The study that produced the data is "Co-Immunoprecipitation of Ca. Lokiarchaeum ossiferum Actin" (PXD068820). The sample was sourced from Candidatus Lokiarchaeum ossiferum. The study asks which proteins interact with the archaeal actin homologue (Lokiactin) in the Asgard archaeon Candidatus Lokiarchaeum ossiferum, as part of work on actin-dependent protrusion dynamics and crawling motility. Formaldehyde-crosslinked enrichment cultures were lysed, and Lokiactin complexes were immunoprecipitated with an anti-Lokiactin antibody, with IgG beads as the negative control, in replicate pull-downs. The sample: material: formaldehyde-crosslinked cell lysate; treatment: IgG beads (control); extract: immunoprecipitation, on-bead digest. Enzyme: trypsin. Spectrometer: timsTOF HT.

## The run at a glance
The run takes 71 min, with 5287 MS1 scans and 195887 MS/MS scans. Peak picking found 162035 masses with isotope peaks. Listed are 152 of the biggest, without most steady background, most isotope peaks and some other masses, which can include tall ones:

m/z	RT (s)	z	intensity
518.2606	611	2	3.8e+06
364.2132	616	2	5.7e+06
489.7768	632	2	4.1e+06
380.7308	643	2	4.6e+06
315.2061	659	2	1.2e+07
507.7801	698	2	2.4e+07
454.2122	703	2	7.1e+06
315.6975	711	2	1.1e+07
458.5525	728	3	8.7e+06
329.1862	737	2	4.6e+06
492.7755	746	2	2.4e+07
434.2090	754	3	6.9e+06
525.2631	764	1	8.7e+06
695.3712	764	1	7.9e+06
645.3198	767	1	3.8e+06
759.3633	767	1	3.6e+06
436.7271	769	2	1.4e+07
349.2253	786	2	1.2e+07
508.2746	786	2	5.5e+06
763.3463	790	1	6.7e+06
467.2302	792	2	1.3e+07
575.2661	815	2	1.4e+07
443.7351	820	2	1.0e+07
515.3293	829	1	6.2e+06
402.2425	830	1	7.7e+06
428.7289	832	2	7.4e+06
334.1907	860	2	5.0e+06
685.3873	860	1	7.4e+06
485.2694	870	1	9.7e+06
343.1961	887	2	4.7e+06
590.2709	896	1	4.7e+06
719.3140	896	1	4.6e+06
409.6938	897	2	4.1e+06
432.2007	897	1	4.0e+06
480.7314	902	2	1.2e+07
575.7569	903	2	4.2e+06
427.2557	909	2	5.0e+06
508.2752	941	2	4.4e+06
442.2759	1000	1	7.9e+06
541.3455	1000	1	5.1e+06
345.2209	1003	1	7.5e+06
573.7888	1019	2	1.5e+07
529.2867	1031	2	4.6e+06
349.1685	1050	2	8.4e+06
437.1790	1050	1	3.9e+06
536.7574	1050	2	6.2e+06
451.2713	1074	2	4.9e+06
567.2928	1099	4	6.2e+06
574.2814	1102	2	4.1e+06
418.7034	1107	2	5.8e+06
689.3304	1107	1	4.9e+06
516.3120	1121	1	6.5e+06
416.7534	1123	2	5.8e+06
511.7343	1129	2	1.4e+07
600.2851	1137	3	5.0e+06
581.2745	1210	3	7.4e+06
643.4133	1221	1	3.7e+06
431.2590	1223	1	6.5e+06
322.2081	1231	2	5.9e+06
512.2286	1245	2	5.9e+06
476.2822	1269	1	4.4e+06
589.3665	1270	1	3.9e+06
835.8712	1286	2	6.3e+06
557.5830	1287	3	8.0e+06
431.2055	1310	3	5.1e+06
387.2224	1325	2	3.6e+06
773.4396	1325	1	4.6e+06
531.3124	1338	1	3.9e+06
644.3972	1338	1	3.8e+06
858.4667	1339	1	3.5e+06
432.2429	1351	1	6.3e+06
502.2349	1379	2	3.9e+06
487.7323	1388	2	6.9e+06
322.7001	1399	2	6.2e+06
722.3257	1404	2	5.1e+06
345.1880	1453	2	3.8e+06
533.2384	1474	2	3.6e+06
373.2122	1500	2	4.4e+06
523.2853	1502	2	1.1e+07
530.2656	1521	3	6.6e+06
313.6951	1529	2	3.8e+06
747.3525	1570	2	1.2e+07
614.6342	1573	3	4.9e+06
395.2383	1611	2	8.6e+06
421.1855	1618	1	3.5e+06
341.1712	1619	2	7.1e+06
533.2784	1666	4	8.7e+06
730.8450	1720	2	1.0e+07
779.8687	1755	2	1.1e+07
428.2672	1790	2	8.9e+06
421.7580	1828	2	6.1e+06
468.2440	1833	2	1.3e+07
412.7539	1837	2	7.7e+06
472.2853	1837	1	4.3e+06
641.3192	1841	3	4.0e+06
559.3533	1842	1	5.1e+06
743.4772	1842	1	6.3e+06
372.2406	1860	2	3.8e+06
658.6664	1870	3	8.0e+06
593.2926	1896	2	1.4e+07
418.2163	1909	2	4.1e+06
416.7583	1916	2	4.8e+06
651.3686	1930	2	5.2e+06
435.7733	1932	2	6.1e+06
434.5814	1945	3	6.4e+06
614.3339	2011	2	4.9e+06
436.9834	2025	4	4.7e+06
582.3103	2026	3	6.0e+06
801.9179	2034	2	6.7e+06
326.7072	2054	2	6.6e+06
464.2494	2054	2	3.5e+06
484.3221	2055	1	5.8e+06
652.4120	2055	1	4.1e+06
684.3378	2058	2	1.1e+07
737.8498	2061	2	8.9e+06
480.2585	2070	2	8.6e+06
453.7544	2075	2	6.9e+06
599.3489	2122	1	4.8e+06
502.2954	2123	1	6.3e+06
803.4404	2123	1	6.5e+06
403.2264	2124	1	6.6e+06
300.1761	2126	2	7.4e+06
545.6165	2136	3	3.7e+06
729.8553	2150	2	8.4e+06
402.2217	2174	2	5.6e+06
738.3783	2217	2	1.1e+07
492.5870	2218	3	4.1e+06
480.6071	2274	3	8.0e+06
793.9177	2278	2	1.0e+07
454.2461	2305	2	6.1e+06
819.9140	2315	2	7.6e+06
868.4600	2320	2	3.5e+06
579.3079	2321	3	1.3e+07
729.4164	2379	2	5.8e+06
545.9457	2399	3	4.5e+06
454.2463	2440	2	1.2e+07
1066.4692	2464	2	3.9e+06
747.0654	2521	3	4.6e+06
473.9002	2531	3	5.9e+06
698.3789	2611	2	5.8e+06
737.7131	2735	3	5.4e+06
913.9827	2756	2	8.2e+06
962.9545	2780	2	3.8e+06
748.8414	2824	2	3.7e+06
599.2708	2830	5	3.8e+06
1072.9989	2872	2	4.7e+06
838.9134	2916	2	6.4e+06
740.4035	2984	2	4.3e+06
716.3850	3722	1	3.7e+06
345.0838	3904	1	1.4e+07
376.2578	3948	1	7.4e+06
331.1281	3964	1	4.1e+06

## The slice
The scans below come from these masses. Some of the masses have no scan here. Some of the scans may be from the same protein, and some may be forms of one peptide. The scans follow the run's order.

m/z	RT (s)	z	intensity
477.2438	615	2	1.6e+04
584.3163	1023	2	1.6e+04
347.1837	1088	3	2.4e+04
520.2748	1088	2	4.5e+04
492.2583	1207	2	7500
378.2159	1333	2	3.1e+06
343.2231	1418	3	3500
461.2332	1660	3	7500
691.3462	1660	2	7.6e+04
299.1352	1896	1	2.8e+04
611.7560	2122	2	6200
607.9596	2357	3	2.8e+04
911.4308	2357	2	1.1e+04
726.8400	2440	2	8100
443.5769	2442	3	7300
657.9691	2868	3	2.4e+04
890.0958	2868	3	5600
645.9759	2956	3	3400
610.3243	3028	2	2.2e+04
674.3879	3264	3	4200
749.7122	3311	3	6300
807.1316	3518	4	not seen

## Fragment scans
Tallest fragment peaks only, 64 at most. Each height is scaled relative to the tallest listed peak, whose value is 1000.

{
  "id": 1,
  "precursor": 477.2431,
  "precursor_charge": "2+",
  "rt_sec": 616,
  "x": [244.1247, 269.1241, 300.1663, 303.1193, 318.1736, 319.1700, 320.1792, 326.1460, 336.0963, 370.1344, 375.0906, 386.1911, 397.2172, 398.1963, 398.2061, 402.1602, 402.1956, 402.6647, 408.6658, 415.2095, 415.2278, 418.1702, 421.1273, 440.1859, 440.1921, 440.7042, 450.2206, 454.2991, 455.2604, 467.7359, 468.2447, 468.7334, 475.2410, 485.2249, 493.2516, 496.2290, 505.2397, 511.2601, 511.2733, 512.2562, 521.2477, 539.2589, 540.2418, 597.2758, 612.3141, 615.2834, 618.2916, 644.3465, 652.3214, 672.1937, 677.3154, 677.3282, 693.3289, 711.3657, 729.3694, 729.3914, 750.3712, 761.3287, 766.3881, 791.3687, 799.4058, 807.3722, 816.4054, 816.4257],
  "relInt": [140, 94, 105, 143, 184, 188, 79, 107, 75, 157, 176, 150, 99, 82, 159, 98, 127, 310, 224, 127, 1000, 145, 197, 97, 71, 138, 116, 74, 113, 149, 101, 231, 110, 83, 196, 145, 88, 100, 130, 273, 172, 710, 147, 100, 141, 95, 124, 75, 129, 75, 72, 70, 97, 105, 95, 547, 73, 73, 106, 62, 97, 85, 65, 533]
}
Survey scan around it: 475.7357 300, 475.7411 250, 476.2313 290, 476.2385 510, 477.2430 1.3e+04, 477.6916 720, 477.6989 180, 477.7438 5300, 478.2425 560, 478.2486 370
Proposed peptide: HSTGGVPGNK
Match confidence: 99%
Alternative assignments: none in contention
Annotated peaks: 244.1247 is y2-NH3, 269.1241 is internal PGN, 300.1663 is y3-H2O, 318.1736 is y3, 326.1460 is b3, 397.2172 is y4-H2O, 398.2061 is y4-NH3, 415.2278 is y4, 440.1859 is b5, 468.2447 is precursor-H2O 2+, 468.7334 is precursor-NH3 2+, 511.2601 is a6, 521.2477 is b6-H2O, 539.2589 is b6, 618.2916 is b7-H2O, 693.3289 is b8, 711.3657 is y8-H2O, 729.3914 is y8, 799.4058 is y9-NH3, 807.3722 is b9, 816.4257 is y9

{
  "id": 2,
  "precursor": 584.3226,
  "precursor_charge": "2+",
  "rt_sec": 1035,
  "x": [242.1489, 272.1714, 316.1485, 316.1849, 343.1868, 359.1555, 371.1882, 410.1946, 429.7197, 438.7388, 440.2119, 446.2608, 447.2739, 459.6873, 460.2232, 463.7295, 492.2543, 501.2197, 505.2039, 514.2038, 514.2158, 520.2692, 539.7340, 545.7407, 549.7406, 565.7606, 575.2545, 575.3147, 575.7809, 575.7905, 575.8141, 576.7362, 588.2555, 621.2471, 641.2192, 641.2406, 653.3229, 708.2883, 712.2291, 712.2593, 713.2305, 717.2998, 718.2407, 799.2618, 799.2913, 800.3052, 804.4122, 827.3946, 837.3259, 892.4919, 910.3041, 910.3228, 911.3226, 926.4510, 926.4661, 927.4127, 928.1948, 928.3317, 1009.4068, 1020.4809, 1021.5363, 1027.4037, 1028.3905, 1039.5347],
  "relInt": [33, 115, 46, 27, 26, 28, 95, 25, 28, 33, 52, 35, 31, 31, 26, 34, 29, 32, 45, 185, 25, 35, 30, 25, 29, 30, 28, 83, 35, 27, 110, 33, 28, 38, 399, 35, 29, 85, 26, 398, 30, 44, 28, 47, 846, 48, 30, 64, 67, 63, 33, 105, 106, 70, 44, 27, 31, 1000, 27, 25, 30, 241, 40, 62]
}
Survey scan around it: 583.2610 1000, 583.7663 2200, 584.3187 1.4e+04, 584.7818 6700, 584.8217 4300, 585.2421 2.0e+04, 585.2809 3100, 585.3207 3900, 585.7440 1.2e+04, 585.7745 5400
Proposed peptide: KLVEDHGIEK
Match confidence: 90%
Alternative assignments: none in contention
Annotated peaks: 446.2608 is y4, 463.7295 is y8 2+, 520.2692 is y9 2+, 575.3147 is precursor-H2O 2+, 575.8141 is precursor-NH3 2+, 827.3946 is y7, 892.4919 is b8, 926.4510 is y8, 1021.5363 is b9, 1039.5347 is y9

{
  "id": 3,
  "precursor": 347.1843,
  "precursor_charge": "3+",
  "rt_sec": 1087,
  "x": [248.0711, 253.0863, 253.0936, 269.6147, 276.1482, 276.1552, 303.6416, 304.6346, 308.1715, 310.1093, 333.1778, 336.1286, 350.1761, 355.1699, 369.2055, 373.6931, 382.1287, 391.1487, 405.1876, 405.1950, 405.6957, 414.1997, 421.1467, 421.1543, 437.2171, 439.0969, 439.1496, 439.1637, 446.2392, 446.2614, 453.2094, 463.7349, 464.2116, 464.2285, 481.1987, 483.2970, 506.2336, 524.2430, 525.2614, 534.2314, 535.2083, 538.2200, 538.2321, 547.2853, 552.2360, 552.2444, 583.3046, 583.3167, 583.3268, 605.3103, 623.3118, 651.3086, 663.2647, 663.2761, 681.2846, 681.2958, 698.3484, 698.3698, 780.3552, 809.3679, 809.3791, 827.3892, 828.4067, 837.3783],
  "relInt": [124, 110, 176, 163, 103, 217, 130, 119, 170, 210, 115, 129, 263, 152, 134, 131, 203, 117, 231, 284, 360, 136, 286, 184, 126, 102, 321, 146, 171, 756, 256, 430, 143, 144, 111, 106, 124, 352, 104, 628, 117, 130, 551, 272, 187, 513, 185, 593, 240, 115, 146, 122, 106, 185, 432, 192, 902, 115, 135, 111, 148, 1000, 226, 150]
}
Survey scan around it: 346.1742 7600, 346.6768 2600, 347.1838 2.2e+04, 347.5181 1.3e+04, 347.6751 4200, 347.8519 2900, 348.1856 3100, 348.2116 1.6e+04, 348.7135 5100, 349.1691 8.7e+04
Against scan 2, this peptide measures about 128.10 Da lighter. The peaks in common include scan 2's y4, y7 and y8 2+.
Proposed peptide: LVEDHGIEK
Match confidence: 99%
Alternative assignments: none in contention
Annotated peaks: 276.1552 is y2, 308.1715 is internal HGI, 373.6931 is b7-H2O 2+, 405.1950 is y7-H2O 2+, 414.1997 is y7 2+, 437.2171 is internal HGIE, 446.2614 is y4, 463.7349 is y8 2+, 583.3167 is y5, 623.3118 is a6, 651.3086 is b6, 698.3484 is y6, 809.3791 is y7-H2O, 827.3892 is y7

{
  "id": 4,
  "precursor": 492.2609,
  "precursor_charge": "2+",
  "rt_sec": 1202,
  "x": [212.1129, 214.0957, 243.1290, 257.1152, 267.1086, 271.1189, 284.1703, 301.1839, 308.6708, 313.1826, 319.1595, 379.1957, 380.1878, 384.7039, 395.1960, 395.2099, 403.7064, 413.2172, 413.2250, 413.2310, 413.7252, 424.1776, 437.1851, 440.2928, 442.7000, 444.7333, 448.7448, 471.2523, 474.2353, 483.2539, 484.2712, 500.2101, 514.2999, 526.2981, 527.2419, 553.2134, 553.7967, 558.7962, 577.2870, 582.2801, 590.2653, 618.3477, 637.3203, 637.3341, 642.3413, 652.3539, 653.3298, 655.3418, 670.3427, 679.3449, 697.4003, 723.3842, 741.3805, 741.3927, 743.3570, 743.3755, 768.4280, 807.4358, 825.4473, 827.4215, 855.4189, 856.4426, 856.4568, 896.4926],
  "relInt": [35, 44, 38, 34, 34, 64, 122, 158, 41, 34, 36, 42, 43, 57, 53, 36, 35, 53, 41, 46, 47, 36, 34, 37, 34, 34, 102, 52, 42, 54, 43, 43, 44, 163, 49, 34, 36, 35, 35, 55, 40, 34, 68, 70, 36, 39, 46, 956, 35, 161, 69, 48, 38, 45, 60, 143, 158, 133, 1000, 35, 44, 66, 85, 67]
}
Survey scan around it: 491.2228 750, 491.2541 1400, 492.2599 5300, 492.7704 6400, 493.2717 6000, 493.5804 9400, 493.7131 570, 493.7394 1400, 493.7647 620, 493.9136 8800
Proposed peptide: SAGIEIEHK
Match confidence: 99%
Alternative assignments: none in contention
Annotated peaks: 267.1086 is internal EH, 284.1703 is y2, 395.2099 is y3-H2O, 413.2172 is y3, 413.2250 is y7 2+, 448.7448 is y8 2+, 483.2539 is precursor-H2O 2+, 526.2981 is y4, 637.3341 is y5-H2O, 655.3418 is y5, 768.4280 is y6, 807.4358 is y7-H2O, 825.4473 is y7, 896.4926 is y8

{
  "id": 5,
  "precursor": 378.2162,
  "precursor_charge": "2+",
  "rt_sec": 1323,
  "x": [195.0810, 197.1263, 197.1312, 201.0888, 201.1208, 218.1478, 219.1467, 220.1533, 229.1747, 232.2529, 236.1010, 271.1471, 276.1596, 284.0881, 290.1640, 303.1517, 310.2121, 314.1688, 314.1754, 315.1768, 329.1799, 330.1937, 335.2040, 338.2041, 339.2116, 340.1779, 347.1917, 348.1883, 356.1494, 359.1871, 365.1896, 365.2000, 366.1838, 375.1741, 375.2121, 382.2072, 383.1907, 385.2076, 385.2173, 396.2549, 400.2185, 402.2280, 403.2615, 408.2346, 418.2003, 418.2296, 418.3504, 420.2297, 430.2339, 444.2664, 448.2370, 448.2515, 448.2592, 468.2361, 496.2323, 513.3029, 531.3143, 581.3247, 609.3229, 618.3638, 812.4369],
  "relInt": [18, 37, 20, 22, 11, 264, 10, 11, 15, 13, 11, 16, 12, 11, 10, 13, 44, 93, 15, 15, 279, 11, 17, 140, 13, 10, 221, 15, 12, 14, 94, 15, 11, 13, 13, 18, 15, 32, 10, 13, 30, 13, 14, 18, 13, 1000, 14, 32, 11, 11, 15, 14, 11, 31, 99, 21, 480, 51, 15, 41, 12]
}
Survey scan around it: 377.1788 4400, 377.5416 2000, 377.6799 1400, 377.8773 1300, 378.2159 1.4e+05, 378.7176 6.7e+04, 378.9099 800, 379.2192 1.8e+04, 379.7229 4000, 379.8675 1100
Proposed peptide: HGIGMIK
Match confidence: 90%
Alternative assignments: none in contention
Annotated peaks: 290.1640 is b3-H2O, 365.1896 is b4, 448.2592 is y4, 468.2361 is a5, 496.2323 is b5, 581.3247 is a6, 609.3229 is b6, 618.3638 is y6

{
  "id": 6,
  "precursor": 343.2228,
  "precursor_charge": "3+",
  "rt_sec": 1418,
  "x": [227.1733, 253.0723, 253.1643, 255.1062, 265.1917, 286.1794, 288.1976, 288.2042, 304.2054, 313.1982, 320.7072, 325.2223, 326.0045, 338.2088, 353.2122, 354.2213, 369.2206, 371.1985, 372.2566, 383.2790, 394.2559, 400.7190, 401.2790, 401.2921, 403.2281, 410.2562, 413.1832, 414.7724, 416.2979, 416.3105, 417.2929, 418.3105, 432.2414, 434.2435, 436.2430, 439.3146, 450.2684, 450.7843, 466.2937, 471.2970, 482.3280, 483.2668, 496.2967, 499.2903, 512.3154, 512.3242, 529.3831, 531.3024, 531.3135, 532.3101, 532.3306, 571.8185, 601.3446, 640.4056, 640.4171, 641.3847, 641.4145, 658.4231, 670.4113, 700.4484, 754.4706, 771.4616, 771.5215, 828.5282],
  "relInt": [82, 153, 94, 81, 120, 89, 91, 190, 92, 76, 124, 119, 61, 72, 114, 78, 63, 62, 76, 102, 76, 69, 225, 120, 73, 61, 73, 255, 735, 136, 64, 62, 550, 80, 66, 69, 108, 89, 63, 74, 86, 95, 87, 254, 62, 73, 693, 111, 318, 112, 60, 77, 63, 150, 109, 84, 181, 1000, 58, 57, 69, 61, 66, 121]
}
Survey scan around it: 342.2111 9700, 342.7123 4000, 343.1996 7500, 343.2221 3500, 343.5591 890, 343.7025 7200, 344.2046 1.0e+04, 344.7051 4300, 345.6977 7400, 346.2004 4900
Proposed peptide: KAGIEILRK
Match confidence: 95%
Alternative assignments: none in contention
Annotated peaks: 227.1733 is internal IL, 265.1917 is y4 2+, 320.7072 is y5-H2O 2+, 353.2122 is b4-NH3, 354.2213 is b7-H2O 2+, 383.2790 is internal ILR, 414.7724 is y7 2+, 416.2979 is y3, 499.2903 is b5, 529.3831 is y4, 640.4171 is y5-H2O, 658.4231 is y5, 754.4706 is y6-NH3, 771.5215 is y6, 828.5282 is y7

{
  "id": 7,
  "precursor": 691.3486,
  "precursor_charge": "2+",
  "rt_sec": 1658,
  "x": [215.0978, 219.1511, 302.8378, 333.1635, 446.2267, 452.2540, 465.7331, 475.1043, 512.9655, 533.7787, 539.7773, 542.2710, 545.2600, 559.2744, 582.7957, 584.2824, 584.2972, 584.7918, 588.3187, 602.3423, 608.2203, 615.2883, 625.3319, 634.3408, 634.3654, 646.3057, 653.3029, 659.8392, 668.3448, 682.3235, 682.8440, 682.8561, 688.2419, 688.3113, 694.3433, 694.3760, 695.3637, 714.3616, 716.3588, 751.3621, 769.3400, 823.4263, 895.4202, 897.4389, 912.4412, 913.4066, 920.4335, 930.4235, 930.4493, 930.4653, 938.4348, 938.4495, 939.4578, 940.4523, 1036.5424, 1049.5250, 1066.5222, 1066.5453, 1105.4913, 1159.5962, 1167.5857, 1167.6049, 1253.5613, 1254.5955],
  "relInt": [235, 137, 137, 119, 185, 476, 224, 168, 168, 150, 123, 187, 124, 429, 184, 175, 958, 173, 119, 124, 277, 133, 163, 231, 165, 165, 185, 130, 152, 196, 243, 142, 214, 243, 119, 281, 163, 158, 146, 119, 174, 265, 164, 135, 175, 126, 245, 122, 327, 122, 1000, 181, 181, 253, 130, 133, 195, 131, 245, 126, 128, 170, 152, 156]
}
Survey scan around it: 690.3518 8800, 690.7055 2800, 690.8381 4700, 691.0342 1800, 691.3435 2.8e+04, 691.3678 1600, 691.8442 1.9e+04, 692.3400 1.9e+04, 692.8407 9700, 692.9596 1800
Proposed peptide: DVTKDEIEYAAK
Match confidence: 99%
Alternative assignments: none in contention
Annotated peaks: 452.2540 is y4, 465.7331 is b8 2+, 533.7787 is y9 2+, 559.2744 is b5, 584.2972 is y10 2+, 682.8440 is precursor-NH3 2+, 688.3113 is b6, 694.3760 is y6, 823.4263 is y7, 912.4412 is b8-H2O, 913.4066 is b8-NH3, 920.4335 is y8-H2O, 930.4493 is b8, 938.4495 is y8, 939.4578 is y8 iso1, 1049.5250 is y9-NH3, 1066.5453 is y9, 1167.5857 is y10

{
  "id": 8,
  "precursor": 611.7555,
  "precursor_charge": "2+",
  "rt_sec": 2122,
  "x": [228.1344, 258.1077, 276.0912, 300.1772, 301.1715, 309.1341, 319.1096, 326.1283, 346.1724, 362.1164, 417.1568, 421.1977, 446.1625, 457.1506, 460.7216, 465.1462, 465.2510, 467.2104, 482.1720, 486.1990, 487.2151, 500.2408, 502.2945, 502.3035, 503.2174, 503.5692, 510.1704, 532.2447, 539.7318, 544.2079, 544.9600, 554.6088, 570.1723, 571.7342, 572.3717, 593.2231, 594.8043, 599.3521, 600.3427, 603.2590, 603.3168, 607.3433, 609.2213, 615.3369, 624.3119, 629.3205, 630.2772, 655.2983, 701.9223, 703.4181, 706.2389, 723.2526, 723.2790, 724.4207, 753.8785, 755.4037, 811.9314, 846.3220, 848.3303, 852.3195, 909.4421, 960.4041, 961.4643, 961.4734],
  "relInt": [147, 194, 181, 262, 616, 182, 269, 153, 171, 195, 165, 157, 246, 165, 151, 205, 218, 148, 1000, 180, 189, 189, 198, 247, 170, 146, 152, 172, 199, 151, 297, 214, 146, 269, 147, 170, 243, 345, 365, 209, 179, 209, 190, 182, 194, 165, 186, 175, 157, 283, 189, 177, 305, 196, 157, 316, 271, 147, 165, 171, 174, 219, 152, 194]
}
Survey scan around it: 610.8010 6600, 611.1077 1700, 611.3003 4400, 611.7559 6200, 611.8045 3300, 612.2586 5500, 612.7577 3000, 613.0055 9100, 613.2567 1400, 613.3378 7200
Proposed peptide: no confident match

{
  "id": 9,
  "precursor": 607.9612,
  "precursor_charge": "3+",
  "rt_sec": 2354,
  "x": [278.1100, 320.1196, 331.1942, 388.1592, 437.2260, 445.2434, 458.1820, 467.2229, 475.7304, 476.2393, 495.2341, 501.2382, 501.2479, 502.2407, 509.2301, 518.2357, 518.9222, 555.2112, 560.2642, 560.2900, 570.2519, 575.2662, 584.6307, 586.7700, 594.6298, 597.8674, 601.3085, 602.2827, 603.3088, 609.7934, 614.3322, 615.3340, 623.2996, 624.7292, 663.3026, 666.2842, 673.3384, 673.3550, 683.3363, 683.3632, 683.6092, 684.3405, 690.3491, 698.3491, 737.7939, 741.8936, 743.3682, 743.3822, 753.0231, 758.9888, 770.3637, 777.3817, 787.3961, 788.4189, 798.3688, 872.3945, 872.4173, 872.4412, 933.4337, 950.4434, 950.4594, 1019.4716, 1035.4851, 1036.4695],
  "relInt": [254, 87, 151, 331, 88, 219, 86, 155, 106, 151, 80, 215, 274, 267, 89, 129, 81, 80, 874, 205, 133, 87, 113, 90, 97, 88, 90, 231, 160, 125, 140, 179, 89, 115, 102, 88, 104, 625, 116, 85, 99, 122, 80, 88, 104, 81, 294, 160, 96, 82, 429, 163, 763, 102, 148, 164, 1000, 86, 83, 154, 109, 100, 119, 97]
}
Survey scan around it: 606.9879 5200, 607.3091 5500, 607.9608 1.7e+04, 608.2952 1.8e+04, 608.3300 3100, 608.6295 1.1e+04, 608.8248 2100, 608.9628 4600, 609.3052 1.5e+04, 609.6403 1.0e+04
Proposed peptide: SYHLIEEYNLDNPSK
Match confidence: 99%
Alternative assignments: none in contention
Annotated peaks: 331.1942 is y3, 388.1592 is b3, 445.2434 is y4, 467.2229 is y8-NH3 2+, 475.7304 is y8 2+, 501.2479 is b4, 509.2301 is b8-H2O 2+, 518.2357 is b8 2+, 560.2642 is y5, 575.2662 is b9 2+, 602.2827 is precursor-NH3 3+, 614.3322 is b5, 623.2996 is b10-NH3 2+, 673.3550 is y6, 743.3682 is b6, 770.3637 is y7-NH3, 777.3817 is y13-H2O 2+, 787.3961 is y7, 872.4173 is b7, 933.4337 is y8-NH3, 950.4594 is y8, 1035.4851 is b8

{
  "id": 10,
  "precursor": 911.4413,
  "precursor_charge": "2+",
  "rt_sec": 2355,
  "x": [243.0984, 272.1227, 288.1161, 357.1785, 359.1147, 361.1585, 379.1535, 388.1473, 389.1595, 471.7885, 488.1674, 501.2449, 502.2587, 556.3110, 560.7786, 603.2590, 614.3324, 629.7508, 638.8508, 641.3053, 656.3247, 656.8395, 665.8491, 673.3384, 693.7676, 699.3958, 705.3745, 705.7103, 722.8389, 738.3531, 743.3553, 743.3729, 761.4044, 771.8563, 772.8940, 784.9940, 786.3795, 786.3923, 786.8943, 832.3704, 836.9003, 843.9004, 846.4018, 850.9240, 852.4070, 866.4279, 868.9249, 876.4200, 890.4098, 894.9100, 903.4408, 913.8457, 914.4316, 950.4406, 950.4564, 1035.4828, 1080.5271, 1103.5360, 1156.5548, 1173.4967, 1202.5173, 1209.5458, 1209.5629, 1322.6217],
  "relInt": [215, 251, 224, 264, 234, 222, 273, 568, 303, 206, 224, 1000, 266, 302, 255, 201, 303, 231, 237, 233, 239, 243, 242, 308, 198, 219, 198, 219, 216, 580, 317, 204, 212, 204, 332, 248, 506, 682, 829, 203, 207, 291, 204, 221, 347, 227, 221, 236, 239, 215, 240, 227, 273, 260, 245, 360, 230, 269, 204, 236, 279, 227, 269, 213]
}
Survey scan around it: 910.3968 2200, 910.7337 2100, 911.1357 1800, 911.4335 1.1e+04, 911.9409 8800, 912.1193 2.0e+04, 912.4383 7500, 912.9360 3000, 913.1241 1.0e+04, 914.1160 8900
Same neutral mass as scan 9, at another charge and at about the same time. Shared peaks include scan 9's b4, b5, b6, b8 and y8.
Proposed peptide: SYHLIEEYNLDNPSK
Match confidence: 95%
Alternative assignments: none in contention
Annotated peaks: 501.2449 is b4, 614.3324 is b5, 656.3247 is y6-NH3, 673.3384 is y6, 743.3729 is b6, 786.3923 is y13 2+, 786.8943 is y13 2+ iso1, 950.4564 is y8, 1035.4828 is b8

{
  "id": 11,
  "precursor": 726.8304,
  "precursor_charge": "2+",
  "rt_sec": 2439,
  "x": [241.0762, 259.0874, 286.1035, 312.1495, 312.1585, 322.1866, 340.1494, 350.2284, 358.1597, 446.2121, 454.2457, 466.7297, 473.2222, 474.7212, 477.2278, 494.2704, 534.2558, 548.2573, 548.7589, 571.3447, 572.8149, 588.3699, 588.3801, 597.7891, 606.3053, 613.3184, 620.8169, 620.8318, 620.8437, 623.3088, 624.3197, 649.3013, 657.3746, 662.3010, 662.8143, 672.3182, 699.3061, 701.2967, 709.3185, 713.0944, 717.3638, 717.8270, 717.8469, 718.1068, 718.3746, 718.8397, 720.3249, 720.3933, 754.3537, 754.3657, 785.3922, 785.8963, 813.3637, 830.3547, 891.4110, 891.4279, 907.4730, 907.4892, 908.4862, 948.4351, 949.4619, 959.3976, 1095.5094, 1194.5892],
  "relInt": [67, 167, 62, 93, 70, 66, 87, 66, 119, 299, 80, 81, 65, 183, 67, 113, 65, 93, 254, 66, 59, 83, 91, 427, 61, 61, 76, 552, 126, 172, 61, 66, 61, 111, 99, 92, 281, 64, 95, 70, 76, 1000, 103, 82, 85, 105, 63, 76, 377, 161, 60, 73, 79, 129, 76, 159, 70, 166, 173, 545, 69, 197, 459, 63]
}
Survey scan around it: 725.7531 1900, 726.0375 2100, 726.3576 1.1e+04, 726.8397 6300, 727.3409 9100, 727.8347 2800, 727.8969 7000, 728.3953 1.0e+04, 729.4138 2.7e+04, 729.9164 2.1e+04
Proposed peptide: EEVFGHMETAFR
Match confidence: 99%
Alternative assignments: none in contention
Annotated peaks: 259.0874 is b2, 322.1866 is y2, 340.1494 is b3-H2O, 358.1597 is b3, 446.2121 is y7 2+, 474.7212 is y8 2+, 494.2704 is y4, 548.2573 is y9 2+, 597.7891 is y10 2+, 623.3088 is y5, 662.3010 is y11 2+, 699.3061 is b6, 717.8270 is precursor-H2O 2+, 754.3537 is y6, 830.3547 is b7, 891.4110 is y7, 948.4351 is y8, 959.3976 is b8, 1095.5094 is y9, 1194.5892 is y10

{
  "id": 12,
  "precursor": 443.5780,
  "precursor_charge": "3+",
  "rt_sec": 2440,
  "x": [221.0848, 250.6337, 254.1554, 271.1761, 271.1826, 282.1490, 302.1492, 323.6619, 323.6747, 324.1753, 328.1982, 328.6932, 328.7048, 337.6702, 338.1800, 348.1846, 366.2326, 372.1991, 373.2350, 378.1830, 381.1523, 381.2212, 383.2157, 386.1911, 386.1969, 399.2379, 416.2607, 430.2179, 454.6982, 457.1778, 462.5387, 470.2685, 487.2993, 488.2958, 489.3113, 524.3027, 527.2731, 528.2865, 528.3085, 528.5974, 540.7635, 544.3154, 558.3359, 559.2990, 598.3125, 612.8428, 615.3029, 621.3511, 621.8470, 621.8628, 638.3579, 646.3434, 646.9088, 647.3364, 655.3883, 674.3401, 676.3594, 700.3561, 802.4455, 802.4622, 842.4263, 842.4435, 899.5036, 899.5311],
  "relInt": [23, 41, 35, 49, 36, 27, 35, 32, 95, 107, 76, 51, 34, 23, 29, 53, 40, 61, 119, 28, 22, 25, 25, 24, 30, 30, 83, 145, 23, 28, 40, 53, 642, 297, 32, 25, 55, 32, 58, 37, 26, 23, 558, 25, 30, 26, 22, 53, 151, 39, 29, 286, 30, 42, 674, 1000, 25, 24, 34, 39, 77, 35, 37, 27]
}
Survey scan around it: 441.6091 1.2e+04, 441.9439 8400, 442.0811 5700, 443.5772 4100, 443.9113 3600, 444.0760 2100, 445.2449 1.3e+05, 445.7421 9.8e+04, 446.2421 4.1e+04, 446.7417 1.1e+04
Proposed peptide: SWRPFPAAQLR
Match confidence: 99%
Alternative assignments: none in contention
Annotated peaks: 271.1761 is y2-NH3, 328.1982 is y6 2+, 337.6702 is b5 2+, 386.1969 is b6 2+, 399.2379 is y3-NH3, 416.2607 is y3, 430.2179 is b3, 470.2685 is y4-NH3, 487.2993 is y4, 527.2731 is b4, 528.3085 is y9 2+, 558.3359 is y5, 612.8428 is y10-NH3 2+, 621.3511 is y10 2+, 638.3579 is y6-NH3, 646.3434 is a5, 655.3883 is y6, 674.3401 is b5, 802.4622 is y7, 842.4263 is b7, 899.5036 is y8

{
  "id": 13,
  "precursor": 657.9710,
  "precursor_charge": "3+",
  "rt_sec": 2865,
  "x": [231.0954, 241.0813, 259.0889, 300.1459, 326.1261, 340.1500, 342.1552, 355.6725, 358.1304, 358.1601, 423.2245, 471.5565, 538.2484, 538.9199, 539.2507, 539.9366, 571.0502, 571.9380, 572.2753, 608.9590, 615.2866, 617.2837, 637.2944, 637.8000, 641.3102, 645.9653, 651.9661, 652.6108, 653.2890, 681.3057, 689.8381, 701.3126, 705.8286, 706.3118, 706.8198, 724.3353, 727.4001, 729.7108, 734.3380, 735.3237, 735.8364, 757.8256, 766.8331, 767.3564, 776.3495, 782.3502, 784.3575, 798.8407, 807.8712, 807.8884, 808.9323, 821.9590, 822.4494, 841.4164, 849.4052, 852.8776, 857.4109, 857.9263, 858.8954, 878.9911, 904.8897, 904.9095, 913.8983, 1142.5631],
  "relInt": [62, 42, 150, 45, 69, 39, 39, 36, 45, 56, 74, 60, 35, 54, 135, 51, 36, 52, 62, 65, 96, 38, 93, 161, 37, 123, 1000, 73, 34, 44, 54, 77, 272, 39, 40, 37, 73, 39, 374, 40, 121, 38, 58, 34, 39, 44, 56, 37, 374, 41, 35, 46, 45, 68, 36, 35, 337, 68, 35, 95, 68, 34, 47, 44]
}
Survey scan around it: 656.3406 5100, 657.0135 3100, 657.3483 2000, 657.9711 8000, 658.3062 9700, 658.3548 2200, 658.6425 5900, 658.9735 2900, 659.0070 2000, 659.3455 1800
Against scan 11, this peptide measures about 519.24 Da heavier. Shared peaks include that scan's b2 and b3. Shifted by that mass, divided by the ion's charge: that scan's y2 to 841.4164 (y6 here), y5 to 1142.5631 (y9 here), y7 2+ to 705.8286 (y11 2+ here), y8 2+ to 734.3380 (y12 2+ here), y9 2+ to 807.8712 (y13 2+ here).
Proposed peptide: EEVFGHMETAFRDFEK
Match confidence: 99%
Alternative assignments: none in contention
Annotated peaks: 231.0954 is a2, 241.0813 is b2-H2O, 259.0889 is b2, 326.1261 is internal GHM, 340.1500 is b3-H2O, 342.1552 is internal FGH, 358.1601 is b3, 423.2245 is y3, 538.2484 is y4, 538.9199 is y13 3+, 571.9380 is y14 3+, 572.2753 is y14 3+ iso1, 637.2944 is y10 2+, 651.9661 is precursor-H2O 3+, 681.3057 is b6-H2O, 705.8286 is y11 2+, 734.3380 is y12 2+, 766.8331 is b13-NH3 2+, 807.8712 is y13 2+, 841.4164 is y6, 857.4109 is y14 2+, 904.8897 is b15-NH3 2+, 1142.5631 is y9

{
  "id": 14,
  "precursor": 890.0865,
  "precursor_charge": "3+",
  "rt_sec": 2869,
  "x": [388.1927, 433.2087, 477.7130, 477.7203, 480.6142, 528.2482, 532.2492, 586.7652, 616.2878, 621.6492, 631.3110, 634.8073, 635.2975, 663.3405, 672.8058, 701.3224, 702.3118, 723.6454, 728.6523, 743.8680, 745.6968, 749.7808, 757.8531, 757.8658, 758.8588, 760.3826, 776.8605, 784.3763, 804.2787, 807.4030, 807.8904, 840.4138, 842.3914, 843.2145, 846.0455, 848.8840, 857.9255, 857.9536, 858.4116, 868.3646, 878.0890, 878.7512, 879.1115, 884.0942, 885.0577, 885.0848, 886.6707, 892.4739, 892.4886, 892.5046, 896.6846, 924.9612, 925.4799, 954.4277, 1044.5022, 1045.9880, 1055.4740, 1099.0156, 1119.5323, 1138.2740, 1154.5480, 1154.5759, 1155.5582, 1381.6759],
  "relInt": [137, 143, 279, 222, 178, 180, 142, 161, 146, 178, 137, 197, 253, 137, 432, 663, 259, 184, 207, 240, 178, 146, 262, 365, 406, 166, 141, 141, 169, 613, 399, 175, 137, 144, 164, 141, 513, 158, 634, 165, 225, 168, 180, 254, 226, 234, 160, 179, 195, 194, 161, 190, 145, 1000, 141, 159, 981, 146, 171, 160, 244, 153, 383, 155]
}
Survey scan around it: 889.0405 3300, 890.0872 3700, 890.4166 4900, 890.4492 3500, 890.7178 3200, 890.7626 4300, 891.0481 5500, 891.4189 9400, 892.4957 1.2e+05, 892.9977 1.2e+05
Proposed peptide: HHLNPENTGTWGGIVTPDYFAEGR
Match confidence: 90%
Alternative assignments: none in contention
Annotated peaks: 477.7203 is y8 2+, 528.2482 is y9 2+, 635.2975 is b11-H2O 2+, 672.8058 is b12 2+, 701.3224 is b13 2+, 757.8658 is b14 2+, 784.3763 is y14 2+, 807.4030 is b15 2+, 842.3914 is b7, 857.9255 is b16 2+, 884.0942 is precursor-H2O 3+, 954.4277 is y8, 1055.4740 is y9, 1154.5480 is y10, 1381.6759 is y13

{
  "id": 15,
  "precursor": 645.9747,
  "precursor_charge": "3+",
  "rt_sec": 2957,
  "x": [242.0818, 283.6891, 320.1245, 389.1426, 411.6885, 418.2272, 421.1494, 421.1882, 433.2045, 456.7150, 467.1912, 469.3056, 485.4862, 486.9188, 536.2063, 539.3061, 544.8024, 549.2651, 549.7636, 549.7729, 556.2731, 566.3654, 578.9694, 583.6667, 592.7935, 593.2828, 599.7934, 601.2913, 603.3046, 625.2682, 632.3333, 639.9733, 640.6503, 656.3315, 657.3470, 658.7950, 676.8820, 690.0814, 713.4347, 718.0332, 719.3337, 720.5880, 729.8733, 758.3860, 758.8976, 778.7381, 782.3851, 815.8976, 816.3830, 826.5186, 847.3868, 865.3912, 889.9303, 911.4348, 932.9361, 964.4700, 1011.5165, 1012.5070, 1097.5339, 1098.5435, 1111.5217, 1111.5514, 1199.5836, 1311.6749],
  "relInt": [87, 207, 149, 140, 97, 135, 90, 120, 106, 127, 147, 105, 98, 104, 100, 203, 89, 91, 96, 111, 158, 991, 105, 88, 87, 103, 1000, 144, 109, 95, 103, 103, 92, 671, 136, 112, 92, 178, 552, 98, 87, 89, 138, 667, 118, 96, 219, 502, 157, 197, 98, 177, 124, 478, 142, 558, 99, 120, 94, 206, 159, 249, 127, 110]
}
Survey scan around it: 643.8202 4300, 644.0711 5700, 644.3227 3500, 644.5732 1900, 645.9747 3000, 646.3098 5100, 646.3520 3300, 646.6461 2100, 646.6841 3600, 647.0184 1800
Proposed peptide: ASFDGFITSVENEHINR
Match confidence: 99%
Alternative assignments: none in contention
Annotated peaks: 320.1245 is internal FDG, 467.1912 is internal FDGF, 539.3061 is y4, 549.2651 is y9 2+, 549.7636 is y9 2+ iso1, 599.7934 is y10 2+, 625.2682 is b6, 639.9733 is precursor-H2O 3+, 656.3315 is y11 2+, 729.8733 is y12 2+, 758.3860 is y13 2+, 782.3851 is y6, 815.8976 is y14 2+, 911.4348 is y7, 932.9361 is y16 2+, 1097.5339 is y9, 1311.6749 is y11

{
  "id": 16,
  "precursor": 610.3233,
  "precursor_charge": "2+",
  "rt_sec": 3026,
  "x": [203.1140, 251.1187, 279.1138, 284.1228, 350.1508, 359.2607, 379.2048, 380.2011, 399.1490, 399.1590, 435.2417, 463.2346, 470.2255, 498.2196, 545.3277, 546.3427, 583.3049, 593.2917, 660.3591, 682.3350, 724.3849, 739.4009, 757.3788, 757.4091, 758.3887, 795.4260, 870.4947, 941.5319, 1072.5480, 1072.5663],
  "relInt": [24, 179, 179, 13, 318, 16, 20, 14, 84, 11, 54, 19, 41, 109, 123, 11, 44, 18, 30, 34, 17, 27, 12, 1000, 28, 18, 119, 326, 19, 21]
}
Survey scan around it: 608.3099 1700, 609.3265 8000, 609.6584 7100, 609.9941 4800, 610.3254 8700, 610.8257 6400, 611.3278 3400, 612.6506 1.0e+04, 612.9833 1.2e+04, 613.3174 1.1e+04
Proposed peptide: FMAIPDADVLK
Match confidence: 99%
Alternative assignments: none in contention
Annotated peaks: 251.1187 is a2, 279.1138 is b2, 284.1228 is internal PDA, 350.1508 is b3, 359.2607 is y3, 379.2048 is y7 2+, 399.1490 is internal PDAD, 435.2417 is a4, 463.2346 is b4, 498.2196 is internal PDADV, 545.3277 is y5, 660.3591 is y6, 739.4009 is y7-H2O, 757.4091 is y7, 870.4947 is y8, 941.5319 is y9, 1072.5663 is y10

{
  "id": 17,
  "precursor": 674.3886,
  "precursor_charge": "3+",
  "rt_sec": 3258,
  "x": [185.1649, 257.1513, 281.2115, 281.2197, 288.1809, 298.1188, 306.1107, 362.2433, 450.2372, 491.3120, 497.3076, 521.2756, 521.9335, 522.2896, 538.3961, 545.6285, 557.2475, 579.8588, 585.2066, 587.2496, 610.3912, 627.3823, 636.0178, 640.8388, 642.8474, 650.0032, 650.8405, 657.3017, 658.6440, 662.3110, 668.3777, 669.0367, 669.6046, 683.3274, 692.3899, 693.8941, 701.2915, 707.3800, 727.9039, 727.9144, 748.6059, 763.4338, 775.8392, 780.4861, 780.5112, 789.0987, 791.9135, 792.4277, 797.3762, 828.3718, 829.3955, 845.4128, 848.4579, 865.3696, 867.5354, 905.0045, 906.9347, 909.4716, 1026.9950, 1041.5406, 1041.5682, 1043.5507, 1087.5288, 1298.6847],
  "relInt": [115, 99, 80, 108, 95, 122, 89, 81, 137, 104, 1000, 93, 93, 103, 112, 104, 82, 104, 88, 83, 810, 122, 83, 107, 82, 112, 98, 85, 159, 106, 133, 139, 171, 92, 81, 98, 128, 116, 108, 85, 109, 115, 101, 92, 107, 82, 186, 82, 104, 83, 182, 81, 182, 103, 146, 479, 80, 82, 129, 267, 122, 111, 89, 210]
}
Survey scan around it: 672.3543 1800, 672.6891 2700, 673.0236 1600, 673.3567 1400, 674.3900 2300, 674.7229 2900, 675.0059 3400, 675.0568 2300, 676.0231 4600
Proposed peptide: IVILEKDDDLSGILPPVGK
Match confidence: 99%
Alternative assignments: none in contention
Annotated peaks: 185.1649 is a2, 362.2433 is y7 2+, 497.3076 is y5, 521.2756 is b9 2+, 610.3912 is y6, 640.8388 is b12-H2O 2+, 668.3777 is precursor-H2O 3+, 780.4861 is y8, 791.9135 is y15 2+, 848.4579 is y16 2+, 867.5354 is y9, 905.0045 is y17 2+, 1041.5406 is b9, 1298.6847 is b12

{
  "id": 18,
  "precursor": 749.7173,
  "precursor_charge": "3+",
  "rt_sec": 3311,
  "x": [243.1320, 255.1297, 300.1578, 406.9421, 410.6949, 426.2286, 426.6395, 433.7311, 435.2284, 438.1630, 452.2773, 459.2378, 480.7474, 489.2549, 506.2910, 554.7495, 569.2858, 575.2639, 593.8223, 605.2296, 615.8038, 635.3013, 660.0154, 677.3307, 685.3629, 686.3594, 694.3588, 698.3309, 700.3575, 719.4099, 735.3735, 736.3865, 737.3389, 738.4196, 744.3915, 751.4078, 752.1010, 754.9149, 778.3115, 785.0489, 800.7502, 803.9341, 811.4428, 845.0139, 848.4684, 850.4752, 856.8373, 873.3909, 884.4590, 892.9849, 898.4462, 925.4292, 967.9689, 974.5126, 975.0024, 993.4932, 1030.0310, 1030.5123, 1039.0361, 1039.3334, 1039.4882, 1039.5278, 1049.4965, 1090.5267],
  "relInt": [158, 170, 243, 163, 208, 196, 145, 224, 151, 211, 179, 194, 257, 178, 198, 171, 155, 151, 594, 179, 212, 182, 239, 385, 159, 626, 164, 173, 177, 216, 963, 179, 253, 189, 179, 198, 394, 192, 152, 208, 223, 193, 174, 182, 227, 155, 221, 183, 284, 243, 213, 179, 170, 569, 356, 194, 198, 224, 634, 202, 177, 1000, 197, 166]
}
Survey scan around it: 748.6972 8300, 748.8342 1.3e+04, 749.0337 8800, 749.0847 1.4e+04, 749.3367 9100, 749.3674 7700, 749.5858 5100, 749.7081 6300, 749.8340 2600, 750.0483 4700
Proposed peptide: AVEYYNAHLPQILGGMTLEK
Match confidence: 90%
Alternative assignments: none in contention
Annotated peaks: 300.1578 is b3, 593.8223 is y11 2+, 635.3013 is b11-NH3 2+, 700.3575 is b12 2+, 735.3735 is y7, 811.4428 is y15 2+, 848.4684 is y8, 884.4590 is y16-NH3 2+, 892.9849 is y16 2+, 974.5126 is y17 2+, 1030.0310 is y18-H2O 2+, 1030.5123 is y18-NH3 2+, 1039.0361 is y18 2+

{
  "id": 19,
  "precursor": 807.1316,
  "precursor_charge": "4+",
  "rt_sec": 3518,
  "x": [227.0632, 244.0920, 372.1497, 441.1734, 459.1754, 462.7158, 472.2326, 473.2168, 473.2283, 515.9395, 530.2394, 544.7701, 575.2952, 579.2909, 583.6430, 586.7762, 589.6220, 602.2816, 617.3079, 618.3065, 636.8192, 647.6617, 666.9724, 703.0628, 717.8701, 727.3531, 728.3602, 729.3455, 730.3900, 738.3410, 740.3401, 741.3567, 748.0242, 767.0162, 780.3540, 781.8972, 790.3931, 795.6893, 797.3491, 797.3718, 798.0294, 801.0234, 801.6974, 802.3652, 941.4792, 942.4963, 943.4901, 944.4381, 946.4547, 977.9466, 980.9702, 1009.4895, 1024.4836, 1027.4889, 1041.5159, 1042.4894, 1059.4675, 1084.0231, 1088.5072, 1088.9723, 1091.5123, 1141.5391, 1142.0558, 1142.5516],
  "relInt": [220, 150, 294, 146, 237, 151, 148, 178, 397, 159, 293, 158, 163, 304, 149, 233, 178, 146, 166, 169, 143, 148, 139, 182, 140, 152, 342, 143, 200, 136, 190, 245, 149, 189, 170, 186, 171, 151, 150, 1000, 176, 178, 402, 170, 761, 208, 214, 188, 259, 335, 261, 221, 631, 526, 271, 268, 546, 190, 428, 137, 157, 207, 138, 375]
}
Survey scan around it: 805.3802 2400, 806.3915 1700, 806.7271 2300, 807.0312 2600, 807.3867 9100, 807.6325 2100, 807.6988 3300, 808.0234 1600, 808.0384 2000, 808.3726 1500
Proposed peptide: GATDREVVDLTNAMAHSGEVLDFGSEVYDK
Match confidence: 90%
Alternative assignments: none in contention
Annotated peaks: 472.2326 is b9 2+, 530.2394 is y9 2+, 579.2909 is b11 2+, 586.7762 is y10 2+, 728.3602 is b14-H2O 2+, 729.3455 is b7, 740.3401 is y6, 780.3540 is y7-NH3, 797.3718 is y7, 944.4381 is y8, 977.9466 is b19 2+, 1027.4889 is b20 2+, 1059.4675 is y9, 1084.0231 is b21 2+, 1141.5391 is b22 2+, 1142.0558 is y21 2+

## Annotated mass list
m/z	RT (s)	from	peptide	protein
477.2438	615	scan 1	HSTGGVPGNK	AMP phosphorylase (A0ABY6I0V2)
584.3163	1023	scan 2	KLVEDHGIEK	Pyruvate synthase subunit PorA (A0ABY6HVV1)
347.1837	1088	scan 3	LVEDHGIEK	Pyruvate synthase subunit PorA (A0ABY6HVV1)
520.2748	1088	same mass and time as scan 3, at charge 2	LVEDHGIEK	Pyruvate synthase subunit PorA (A0ABY6HVV1)
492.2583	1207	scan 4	SAGIEIEHK	a variant or close relative of AMP phosphorylase (A0ABY6I0V2)
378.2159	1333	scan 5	HGIGMIK	Pyruvate synthase subunit PorA (A0ABY6HVV1)
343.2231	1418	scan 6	KAGIEILRK	AMP phosphorylase (A0ABY6I0V2)
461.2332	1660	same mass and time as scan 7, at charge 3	DVTKDEIEYAAK	Pyruvate synthase subunit PorA (A0ABY6HVV1)
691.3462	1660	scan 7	DVTKDEIEYAAK	Pyruvate synthase subunit PorA (A0ABY6HVV1)
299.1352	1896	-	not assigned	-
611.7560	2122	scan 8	not assigned	-
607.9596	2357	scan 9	SYHLIEEYNLDNPSK	Pyruvate synthase subunit PorA (A0ABY6HVV1)
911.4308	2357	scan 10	SYHLIEEYNLDNPSK	Pyruvate synthase subunit PorA (A0ABY6HVV1)
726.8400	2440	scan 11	EEVFGHMETAFR	Pyruvate synthase subunit PorA (A0ABY6HVV1)
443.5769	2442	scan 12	SWRPFPAAQLR	Pyruvate synthase subunit PorA (A0ABY6HVV1)
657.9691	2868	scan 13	EEVFGHMETAFRDFEK	Pyruvate synthase subunit PorA (A0ABY6HVV1)
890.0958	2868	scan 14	HHLNPENTGTWGGIVTPDYFAEGR	Pyruvate synthase subunit PorA (A0ABY6HVV1)
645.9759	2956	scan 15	ASFDGFITSVENEHINR	AMP phosphorylase (A0ABY6I0V2)
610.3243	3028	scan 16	FMAIPDADVLK	Pyruvate synthase subunit PorA (A0ABY6HVV1)
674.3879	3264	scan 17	IVILEKDDDLSGILPPVGK	Pyruvate synthase subunit PorA (A0ABY6HVV1)
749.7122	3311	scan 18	AVEYYNAHLPQILGGMTLEK	AMP phosphorylase (A0ABY6I0V2)
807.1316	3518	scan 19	GATDREVVDLTNAMAHSGEVLDFGSEVYDK	AMP phosphorylase (A0ABY6I0V2)

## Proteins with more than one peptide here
- Scans 1, 4, 6, 15, 18 and 19: 6 peptides of AMP phosphorylase (NEF87_004614, A0ABY6I0V2) or of its close relatives.
- Scans 2, 3, 5, 7, 9, 10, 11, 12, 13, 14, 16 and 17: 11 peptides of Pyruvate synthase subunit PorA (NEF87_002874, A0ABY6HVV1). These scans cover residues 190-200, 208-231, 239-254, 259-273, 294-300, 303-342 and 366-377 of its 407 residues.